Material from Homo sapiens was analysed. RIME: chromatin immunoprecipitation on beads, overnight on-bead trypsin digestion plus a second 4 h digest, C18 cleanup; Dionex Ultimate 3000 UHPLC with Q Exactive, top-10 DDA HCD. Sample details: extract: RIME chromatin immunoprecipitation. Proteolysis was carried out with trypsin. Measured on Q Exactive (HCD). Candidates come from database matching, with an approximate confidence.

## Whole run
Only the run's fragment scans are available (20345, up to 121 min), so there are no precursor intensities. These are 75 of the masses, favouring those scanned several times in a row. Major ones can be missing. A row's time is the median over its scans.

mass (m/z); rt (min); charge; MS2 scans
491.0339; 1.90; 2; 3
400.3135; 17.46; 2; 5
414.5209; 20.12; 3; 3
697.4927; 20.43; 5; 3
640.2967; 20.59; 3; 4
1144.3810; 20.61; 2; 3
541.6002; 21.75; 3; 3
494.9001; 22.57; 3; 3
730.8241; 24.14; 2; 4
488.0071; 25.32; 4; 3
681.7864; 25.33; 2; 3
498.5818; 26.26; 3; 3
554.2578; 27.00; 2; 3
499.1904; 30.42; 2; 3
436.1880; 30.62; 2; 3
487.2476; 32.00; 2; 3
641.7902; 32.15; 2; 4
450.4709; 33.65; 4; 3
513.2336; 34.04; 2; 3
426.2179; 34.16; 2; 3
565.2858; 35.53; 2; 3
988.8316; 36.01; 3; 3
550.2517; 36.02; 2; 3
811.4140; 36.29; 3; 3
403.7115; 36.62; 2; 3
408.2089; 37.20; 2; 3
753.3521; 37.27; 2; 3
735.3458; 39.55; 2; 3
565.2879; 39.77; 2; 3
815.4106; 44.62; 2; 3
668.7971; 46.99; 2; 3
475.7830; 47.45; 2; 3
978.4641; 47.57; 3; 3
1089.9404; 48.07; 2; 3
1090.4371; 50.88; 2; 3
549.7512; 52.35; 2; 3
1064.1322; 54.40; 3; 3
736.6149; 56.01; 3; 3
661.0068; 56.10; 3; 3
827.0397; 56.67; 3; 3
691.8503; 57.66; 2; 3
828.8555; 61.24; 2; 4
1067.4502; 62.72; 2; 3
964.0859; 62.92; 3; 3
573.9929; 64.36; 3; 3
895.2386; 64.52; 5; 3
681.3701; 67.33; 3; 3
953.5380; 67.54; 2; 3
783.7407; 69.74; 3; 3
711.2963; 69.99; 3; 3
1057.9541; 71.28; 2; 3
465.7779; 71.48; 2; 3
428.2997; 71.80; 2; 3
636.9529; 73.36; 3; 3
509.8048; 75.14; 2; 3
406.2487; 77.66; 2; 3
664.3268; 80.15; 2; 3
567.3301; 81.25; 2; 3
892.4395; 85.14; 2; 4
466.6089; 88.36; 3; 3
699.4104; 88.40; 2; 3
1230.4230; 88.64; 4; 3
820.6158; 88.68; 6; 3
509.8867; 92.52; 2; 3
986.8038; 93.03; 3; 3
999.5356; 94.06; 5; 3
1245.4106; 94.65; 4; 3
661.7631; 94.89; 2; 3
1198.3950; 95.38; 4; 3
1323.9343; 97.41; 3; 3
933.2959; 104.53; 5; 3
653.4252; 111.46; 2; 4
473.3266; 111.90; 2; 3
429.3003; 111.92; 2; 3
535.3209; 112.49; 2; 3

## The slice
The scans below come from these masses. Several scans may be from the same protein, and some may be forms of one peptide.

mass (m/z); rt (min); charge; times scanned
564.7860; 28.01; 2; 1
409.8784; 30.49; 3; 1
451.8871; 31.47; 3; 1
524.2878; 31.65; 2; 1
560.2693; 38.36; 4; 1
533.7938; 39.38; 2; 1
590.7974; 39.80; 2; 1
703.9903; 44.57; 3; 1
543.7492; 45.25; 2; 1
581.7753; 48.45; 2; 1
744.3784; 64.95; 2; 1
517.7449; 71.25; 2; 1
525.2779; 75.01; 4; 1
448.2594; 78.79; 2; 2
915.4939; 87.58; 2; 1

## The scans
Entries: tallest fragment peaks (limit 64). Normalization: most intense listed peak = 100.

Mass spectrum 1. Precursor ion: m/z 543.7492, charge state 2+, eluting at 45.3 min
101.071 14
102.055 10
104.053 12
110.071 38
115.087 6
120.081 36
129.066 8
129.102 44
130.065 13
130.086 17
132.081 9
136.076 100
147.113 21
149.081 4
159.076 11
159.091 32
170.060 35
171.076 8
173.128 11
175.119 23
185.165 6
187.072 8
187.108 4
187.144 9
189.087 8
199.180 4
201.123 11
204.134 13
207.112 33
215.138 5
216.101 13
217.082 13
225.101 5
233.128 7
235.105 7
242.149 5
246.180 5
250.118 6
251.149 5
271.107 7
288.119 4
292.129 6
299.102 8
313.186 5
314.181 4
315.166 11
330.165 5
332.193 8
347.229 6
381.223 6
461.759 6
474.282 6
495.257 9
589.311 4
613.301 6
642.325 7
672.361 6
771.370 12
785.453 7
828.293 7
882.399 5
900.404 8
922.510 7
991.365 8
Likeliest peptide: WEEFYQGK
Chance of being right: 99%
Source protein: Bromodomain adjacent to zinc finger domain protein 2A (BAZ2A, Q9UIF9)
Ions assigned:
imm Y	136.076
y1-H2O	129.102
imm F	120.081
imm W	159.091
y1	147.113
y1-NH3	130.086
imm Q	101.071
y2	204.134
y6	771.370
y3-NH3	315.166
imm E	102.055
y4	495.257
y7	900.404
y3	332.193
y5	642.325
y7-H2O	882.399
y2-NH3	187.108
y3-H2O	314.181

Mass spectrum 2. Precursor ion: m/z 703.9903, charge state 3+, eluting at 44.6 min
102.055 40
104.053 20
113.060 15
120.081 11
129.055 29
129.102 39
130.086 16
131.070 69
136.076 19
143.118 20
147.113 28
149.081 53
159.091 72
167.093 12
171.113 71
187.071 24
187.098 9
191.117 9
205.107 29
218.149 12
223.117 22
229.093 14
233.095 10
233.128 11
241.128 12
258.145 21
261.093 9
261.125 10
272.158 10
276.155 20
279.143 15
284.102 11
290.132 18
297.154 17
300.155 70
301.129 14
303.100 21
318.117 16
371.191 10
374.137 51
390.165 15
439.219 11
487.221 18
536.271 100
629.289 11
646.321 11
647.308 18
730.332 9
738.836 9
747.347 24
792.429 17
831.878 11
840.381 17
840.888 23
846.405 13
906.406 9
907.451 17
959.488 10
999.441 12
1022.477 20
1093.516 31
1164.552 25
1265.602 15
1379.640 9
Likeliest peptide: LGEMWNNTAADDKQPYEK
Chance of being right: 99%
Source protein: High mobility group protein B1 (HMGB1, P09429)
Ions assigned:
y4	536.271
imm W	159.091
b2	171.113
b3	300.155
imm E	102.055
y1-H2O	129.102
y9	1093.516
y1	147.113
y10	1164.552
int GE	187.071
y13 2+	747.347
y14 2+ isotope	840.888
y2-H2O	258.145
a2	143.118
y8	1022.477
imm M	104.053
y2	276.155
imm Y	136.076
y5-NH3	647.308
y6	792.429
y14 2+	840.381
y7	907.451
y1-NH3	130.086
int PYE	390.165
y11	1265.602
int NN	229.093
int WN	301.129
b9-H2O	999.441
y3	439.219
y14-NH3 2+	831.878
y5-H2O	646.321
int PY-CO	233.128
a3	272.158
int PY	261.125
y12	1379.640
y13-NH3 2+	738.836

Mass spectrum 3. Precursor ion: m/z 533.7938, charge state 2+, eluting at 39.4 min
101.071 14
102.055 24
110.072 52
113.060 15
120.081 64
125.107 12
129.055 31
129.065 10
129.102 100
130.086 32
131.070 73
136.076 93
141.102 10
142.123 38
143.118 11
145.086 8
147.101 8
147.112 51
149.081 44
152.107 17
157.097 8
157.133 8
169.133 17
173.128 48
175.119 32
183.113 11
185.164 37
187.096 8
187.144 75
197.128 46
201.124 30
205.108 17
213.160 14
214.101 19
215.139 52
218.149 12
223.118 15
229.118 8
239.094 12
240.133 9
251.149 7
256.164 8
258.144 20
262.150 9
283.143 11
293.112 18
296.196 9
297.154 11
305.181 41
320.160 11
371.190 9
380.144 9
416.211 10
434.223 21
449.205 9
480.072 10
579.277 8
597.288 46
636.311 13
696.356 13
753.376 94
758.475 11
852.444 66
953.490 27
Likeliest peptide: LTVGVYESAK
Chance of being right: 99%
Source protein: Growth arrest and DNA damage-inducible protein GADD45 beta (GADD45B, O75293)
Ions assigned:
y1-H2O	129.102
y7	753.376
imm Y	136.076
a2	187.144
y8	852.444
b2	215.139
y1	147.112
y5	597.288
b2-H2O	197.128
y3	305.181
y1-NH3	130.086
y2-NH3	201.124
y9	953.490
imm E	102.055
y4	434.223
int TVG	258.144
int YE	293.112
y6	696.356
y2	218.149
int GVY	320.160
y4-H2O	416.211
int TVG-H2O	240.133
b3-H2O	296.196
int GVYE	449.205
int YES	380.144
y5-H2O	579.277
int VG	157.097
int VGV	256.164

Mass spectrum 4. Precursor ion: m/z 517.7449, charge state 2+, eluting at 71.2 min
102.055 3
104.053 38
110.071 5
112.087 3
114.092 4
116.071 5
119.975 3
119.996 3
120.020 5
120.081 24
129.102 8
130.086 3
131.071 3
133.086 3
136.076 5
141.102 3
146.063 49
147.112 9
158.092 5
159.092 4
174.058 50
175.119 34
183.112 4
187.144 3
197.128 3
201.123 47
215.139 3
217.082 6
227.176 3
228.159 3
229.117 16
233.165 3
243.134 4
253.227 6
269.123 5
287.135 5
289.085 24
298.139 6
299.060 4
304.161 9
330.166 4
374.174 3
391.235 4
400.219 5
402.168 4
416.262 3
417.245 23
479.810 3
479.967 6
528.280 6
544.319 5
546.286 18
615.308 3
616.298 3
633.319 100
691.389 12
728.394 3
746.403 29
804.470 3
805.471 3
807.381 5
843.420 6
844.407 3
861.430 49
Likeliest peptide: [+42.0106]-MDLSELER
Chance of being right: 99%
Source protein: Ribonuclease H2 subunit A (RNASEH2A, O75792)
Ions assigned:
y5	633.319
b1	174.058
y7	861.430
a1	146.063
int LS	201.123
imm M	104.053
y1	175.119
y6	746.403
b2	289.085
y3	417.245
y4	546.286
y2	304.161
int SE	217.082
y7-H2O	843.420
y4-H2O	528.280
y2-NH3	287.135
y3-NH3	400.219
y1-NH3	158.092
int LSE	330.166
int LS-H2O	183.112
b3	402.168
int EL	243.134
int EL-CO	215.139
y7-NH3	844.407
y5-NH3	616.298
imm R-NH3	112.087
y5-H2O	615.308
imm E	102.055
a3	374.174
y6-H2O	728.394
Probable second peptide in the scan: DLLFQALGR [z=2] - b2 229.117, y4 416.262, y5 544.319, y6 691.389, y7 804.470

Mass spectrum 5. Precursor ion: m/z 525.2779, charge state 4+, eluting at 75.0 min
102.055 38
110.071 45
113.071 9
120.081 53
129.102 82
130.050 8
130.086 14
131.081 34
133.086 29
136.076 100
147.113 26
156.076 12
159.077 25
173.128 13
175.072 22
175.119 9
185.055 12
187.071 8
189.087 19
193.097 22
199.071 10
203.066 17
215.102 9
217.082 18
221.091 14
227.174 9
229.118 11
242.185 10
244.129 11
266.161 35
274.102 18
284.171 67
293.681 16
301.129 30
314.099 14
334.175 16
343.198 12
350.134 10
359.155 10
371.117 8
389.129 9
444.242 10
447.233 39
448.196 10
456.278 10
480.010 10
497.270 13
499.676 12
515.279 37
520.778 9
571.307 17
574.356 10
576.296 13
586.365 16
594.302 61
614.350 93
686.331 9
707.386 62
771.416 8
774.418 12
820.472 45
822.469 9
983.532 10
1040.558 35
Likeliest peptide: ASIKDVLDSEGYLLFYHK
Chance of being right: 99%
Source protein: Ubiquitin carboxyl-terminal hydrolase 27 (USP27X, A6NNY8) (or a close relative)
Ions assigned:
imm Y	136.076
b6	614.350
y1-H2O	129.102
y2	284.171
y5	707.386
y4	594.302
imm F	120.081
y6	820.472
imm H	110.071
y3	447.233
imm E	102.055
b5	515.279
y8	1040.558
y2-H2O	266.161
a2	131.081
int YH	301.129
y1	147.113
b2	159.077
int DS-CO	175.072
int GY-CO	193.097
int SE-CO	189.087
int SE	217.082
int SEG	274.102
int DS	203.066
int GYL	334.175
y1-NH3	130.086
int GY	221.091
b5-H2O	497.270
y9-H2O 2+	576.296
int DS-H2O	185.055
int KDV	343.198
int LD	229.118
int KD	244.129
int IK	242.185
int SE-H2O	199.071
int EGY	350.134
int IKDV	456.278
int FYH	448.196
y7	983.532
int SIKD	444.242
y11 2+	686.331
int DV	215.102
int DSEG	389.129
y8 2+	520.778
int LL	227.174
int EG	187.071

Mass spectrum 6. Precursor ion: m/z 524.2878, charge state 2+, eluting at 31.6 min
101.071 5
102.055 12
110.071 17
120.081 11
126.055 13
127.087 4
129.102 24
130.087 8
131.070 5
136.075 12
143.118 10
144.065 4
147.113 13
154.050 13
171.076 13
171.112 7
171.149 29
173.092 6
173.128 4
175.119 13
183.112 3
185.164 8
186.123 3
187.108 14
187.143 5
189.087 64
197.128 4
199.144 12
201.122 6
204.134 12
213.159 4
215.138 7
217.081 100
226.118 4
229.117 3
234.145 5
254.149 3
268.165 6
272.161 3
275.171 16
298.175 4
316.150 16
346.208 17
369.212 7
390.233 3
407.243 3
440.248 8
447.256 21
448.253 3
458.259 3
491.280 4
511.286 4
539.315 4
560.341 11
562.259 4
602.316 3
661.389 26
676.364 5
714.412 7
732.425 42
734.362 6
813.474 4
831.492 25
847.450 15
Likeliest peptide: SEVATLTAAGK
Chance of being right: 99%
Source protein: ATP synthase F(1) complex subunit gamma, mitochondrial (ATP5F1C, P36542)
Ions assigned:
b2	217.081
a2	189.087
y8	732.425
y7	661.389
y9	831.492
y1-H2O	129.102
y5	447.256
y4	346.208
b3	316.150
y3	275.171
y2-NH3	187.108
y1	147.113
imm E	102.055
y2	204.134
y6	560.341
int VA-CO	143.118
y1-NH3	130.087
y8-H2O	714.412
int TL	215.138
int VA	171.112
int EV-CO	201.122
int AT	173.092
int TL-CO	187.143
int TL-H2O	197.128
y9-H2O	813.474
y9-H2O 2+	407.243
y6-NH3 2+	272.161
int EV	229.117
y2-H2O	186.123

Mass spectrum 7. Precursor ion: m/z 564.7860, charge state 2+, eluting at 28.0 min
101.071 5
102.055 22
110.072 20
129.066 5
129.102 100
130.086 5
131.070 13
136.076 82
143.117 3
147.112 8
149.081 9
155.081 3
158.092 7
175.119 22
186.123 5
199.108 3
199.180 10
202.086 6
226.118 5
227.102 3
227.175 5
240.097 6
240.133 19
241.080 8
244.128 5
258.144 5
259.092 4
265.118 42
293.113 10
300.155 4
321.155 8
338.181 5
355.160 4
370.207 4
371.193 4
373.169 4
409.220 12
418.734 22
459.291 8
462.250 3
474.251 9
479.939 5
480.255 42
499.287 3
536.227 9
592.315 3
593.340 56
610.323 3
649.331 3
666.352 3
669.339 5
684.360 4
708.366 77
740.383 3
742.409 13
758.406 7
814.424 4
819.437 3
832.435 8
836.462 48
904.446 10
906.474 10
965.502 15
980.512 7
Likeliest peptide: YEKDIAAYR
Chance of being right: 99%
Source protein: High mobility group protein B1 (HMGB1, P09429) (or a close relative)
Ions assigned:
imm Y	136.076
y6	708.366
y5	593.340
y7	836.462
a2	265.118
y4	480.255
y7 2+	418.734
y1	175.119
imm E	102.055
int EK-H2O	240.133
y8	965.502
y3	409.220
b2	293.113
y8-H2O 2+	474.251
y2-NH3	321.155
y1-NH3	158.092
int EK	258.144
y2	338.181
int KD	244.128
int DIA	300.155
int EKD-H2O	355.160
int DIAA	371.193
int EKD	373.169
y7-NH3	819.437

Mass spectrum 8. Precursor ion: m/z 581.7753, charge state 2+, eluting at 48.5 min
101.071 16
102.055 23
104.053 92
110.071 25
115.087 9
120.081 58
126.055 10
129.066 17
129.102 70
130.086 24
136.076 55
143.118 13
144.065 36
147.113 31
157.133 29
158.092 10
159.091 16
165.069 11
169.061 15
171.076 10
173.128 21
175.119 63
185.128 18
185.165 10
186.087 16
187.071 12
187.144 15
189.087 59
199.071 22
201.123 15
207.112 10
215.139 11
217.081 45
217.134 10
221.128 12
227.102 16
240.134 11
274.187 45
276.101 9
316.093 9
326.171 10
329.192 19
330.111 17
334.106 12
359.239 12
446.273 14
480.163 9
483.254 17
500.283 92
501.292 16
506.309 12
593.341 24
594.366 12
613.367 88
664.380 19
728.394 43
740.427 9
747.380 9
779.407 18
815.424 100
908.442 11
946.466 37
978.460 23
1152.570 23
Likeliest peptide: DTMSDLPEVR
Chance of being right: 99%
Source protein: DNA (cytosine-5)-methyltransferase 1 (DNMT1, P26358)
Ions assigned:
y7	815.424
y4	500.283
imm M	104.053
y5	613.367
y1	175.119
a2	189.087
b2	217.081
y2	274.187
y6	728.394
y8	946.466
imm E	102.055
b2-H2O	199.071
b3-H2O	330.111
y4-NH3	483.254
int PE	227.102
int MSD	334.106
y1-NH3	158.092
int DLP	326.171
int MSD-H2O	316.093
Probable second peptide in the scan: GQM[+15.9949]QKPFEDASFALR [z=3] - b2 186.087, y3 359.239, y4 506.309, y5 593.341, y6 664.380, y7 779.407, y8 908.442, y10 1152.570

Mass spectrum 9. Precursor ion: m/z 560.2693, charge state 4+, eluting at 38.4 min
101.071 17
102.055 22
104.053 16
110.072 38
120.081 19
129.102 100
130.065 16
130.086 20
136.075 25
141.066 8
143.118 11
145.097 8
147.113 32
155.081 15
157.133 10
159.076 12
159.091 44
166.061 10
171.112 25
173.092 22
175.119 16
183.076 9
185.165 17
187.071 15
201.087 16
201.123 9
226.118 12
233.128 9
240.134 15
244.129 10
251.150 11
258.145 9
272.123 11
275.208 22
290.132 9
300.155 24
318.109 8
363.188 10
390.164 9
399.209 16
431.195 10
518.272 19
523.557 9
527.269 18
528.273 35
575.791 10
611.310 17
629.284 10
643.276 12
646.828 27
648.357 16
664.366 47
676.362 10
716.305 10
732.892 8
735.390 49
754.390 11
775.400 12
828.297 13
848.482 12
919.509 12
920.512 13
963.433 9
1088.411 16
Compared with scan 2, the neutral mass is about 128.10 Da heavier. The peaks in common include that scan's b2, b3 and y1. Moved by the same mass: scan 2's y4 to 664.366 (y5 here), y6 to 920.512 (y7 here).
Likeliest peptide: LGEMWNNTAADDKQPYEKK
Chance of being right: 99%
Source protein: High mobility group protein B1 (HMGB1, P09429)
Ions assigned:
y1-H2O	129.102
y5	664.366
imm W	159.091
y1	147.113
y11 2+	646.828
imm Y	136.075
b2	171.112
b3	300.155
y2	275.208
imm E	102.055
y1-NH3	130.086
y8 2+	518.272
y10 2+	611.310
imm Q	101.071
imm M	104.053
y7	920.512
y6-NH3	775.400
int TAA-H2O	226.118
a2	143.118
y9 2+	575.791
int TAA	244.129
b4	431.195
int PYE	390.164
int GEM	318.109

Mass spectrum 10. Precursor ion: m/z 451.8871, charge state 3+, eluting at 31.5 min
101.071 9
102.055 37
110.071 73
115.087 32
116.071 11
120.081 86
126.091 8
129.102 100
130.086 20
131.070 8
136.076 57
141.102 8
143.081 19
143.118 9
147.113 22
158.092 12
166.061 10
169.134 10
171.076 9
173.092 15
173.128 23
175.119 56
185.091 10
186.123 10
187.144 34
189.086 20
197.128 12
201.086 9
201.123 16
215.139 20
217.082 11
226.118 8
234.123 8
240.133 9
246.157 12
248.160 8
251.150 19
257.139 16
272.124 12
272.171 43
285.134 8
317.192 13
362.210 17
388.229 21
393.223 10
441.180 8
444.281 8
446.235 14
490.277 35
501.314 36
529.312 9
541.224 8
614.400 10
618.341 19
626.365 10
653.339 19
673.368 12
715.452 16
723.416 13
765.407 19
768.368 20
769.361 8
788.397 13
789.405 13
Likeliest peptide: AAEEGKDYPFAR
Chance of being right: 99%
Source protein: DNA methyltransferase 1-associated protein 1 (DMAP1, Q9NPF5)
Ions assigned:
imm F	120.081
imm Y	136.076
y1	175.119
imm E	102.055
y4	490.277
a2	115.087
y6	768.368
y5	653.339
b2	143.081
b3	272.124
y2	246.157
y1-NH3	158.092
y3	393.223
b6-NH3 2+	285.134

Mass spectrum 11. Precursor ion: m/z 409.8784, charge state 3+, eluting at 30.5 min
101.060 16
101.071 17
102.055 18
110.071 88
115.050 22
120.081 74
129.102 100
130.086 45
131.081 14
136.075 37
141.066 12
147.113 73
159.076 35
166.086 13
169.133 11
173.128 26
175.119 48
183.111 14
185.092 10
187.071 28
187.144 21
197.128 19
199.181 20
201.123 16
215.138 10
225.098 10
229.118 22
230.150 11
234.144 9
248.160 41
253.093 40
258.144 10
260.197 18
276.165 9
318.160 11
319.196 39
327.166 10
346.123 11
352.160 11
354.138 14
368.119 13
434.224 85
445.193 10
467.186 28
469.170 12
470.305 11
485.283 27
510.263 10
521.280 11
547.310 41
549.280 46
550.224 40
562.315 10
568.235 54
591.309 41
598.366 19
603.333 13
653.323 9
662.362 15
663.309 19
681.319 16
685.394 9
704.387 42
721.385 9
Likeliest peptide: VDHDTIIDATK
Chance of being right: 99%
Source protein: Histone-lysine N-methyltransferase SETD1A (SETD1A, O15047) (or a close relative)
Ions assigned:
y1-H2O	129.102
imm H	110.071
y4	434.224
y1	147.113
b5	568.235
y1-NH3	130.086
y5	547.310
y2	248.160
b5-H2O	550.224
y3	319.196
b4	467.186
b6-H2O	663.309
b6	681.319
int HDT	354.138
int DHD	368.119
int DHDT	469.170
y2-H2O	230.150
b3	352.160
a6	653.323

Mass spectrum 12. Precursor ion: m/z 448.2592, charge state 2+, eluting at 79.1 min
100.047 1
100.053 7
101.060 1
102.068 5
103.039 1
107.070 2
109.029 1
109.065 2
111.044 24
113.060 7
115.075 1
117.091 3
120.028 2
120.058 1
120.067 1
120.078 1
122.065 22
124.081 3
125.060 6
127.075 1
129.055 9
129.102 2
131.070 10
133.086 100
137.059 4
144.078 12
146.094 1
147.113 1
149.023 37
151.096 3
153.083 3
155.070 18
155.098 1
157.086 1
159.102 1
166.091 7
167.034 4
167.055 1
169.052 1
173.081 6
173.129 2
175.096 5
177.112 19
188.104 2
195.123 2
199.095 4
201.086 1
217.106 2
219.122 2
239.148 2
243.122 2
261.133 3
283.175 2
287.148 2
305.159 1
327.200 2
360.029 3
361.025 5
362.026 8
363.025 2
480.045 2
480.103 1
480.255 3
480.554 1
Likeliest peptide: no confident match

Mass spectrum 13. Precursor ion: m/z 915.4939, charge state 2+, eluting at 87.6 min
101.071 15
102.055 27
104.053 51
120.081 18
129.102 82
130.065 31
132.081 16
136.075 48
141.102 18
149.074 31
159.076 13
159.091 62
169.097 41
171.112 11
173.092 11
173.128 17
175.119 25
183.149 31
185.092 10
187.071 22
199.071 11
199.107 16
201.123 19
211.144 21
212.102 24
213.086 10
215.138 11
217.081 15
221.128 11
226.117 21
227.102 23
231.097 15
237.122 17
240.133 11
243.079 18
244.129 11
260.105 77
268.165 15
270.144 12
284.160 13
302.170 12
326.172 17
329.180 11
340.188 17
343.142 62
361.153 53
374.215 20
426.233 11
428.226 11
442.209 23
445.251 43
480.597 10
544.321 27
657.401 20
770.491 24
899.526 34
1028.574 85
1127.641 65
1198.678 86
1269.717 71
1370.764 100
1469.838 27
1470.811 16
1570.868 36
Likeliest peptide: MQTVTAAVEELLVAAQR
Chance of being right: 99%
Source protein: Growth arrest and DNA damage-inducible protein GADD45 beta (GADD45B, O75293)
Ions assigned:
y13	1370.764
y11	1198.678
y9	1028.574
b2	260.105
y12	1269.717
y10	1127.641
b3-H2O	343.142
b3	361.153
imm M	104.053
y4	445.251
y15	1570.868
y8	899.526
imm E	102.055
y5	544.321
y14	1469.838
y1	175.119
y7	770.491
b4-H2O	442.209
int TAA-H2O	226.117
y6	657.401
y3	374.215
int TV	201.123
b2-NH3	243.079
int TV-CO	173.128
imm Q	101.071
int TVT-H2O	284.160
int TVT	302.170
y4-NH3	428.226
int TAA	244.129
int AV	171.112
int TA	173.092
int QTV	329.180

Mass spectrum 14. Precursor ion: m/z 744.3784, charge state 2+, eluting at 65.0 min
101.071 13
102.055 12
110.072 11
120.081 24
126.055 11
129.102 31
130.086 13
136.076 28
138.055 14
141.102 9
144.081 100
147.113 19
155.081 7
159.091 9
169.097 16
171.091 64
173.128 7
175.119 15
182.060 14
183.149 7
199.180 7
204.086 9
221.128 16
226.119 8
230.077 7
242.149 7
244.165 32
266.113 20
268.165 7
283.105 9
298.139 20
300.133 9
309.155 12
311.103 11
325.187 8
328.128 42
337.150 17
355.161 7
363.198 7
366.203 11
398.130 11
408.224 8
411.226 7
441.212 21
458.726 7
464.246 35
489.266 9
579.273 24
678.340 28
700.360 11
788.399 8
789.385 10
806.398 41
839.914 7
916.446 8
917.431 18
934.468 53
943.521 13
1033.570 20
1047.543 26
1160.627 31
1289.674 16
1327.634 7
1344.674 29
Likeliest peptide: unknown

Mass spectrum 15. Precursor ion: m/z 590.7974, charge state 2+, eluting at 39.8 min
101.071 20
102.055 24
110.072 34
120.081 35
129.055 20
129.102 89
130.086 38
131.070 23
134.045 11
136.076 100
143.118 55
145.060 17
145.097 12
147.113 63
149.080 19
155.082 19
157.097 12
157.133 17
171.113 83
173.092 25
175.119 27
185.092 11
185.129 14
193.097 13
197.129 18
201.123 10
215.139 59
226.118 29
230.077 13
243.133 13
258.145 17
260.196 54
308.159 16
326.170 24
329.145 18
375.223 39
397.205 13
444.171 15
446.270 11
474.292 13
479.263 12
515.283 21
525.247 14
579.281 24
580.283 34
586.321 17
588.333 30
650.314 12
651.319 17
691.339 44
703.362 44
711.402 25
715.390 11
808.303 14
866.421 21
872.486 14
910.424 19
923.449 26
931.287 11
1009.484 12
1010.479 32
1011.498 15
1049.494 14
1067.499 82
Likeliest peptide: IGSGYDNVDIK
Chance of being right: 99%
Source protein: C-terminal-binding protein 2 (CTBP2, P56545)
Ions assigned:
imm Y	136.076
y1-H2O	129.102
b2	171.113
y10	1067.499
y1	147.113
a2	143.118
y2	260.196
y6	703.362
y3	375.223
y1-NH3	130.086
y9	1010.479
y5	588.333
y8	923.449
y7	866.421
int DNV	329.145
int GS	145.060
b3	258.145
int DNVD	444.171
y10-H2O	1049.494
y10-H2O 2+	525.247
int DN	230.077
y4	474.292

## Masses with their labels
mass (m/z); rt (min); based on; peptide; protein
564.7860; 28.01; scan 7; YEKDIAAYR; HMGB1 (or a close relative)
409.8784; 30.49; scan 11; VDHDTIIDATK; SETD1A (or a close relative)
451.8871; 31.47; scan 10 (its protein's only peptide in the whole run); AAEEGKDYPFAR; DMAP1 (rests on one peptide)
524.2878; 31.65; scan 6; SEVATLTAAGK; ATP5F1C
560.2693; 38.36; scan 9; LGEMWNNTAADDKQPYEKK; HMGB1
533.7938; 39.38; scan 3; LTVGVYESAK; GADD45B
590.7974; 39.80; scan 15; IGSGYDNVDIK; CTBP2
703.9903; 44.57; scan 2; LGEMWNNTAADDKQPYEK; HMGB1
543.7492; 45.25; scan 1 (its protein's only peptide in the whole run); WEEFYQGK; BAZ2A (rests on one peptide)
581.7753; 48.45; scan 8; DTMSDLPEVR; DNMT1
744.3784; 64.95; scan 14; unlabelled; -
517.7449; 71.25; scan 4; [+42.0106]-MDLSELER; RNASEH2A
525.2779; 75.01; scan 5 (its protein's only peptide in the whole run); ASIKDVLDSEGYLLFYHK; USP27X (or a close relative) (rests on one peptide)
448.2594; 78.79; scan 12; unlabelled; -
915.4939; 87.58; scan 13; MQTVTAAVEELLVAAQR; GADD45B

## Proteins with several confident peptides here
- Scans 2, 7 and 9: 3 peptides of High mobility group protein B1 (HMGB1, P09429). These scans cover residues 129-147 and 155-163 of its 215 residues. 1 of the peptides could also come from a close relative.
- Scans 3 and 13: 2 peptides of Growth arrest and DNA damage-inducible protein GADD45 beta (GADD45B, O75293). These scans cover residues 16-32 and 36-45 of its 160 residues.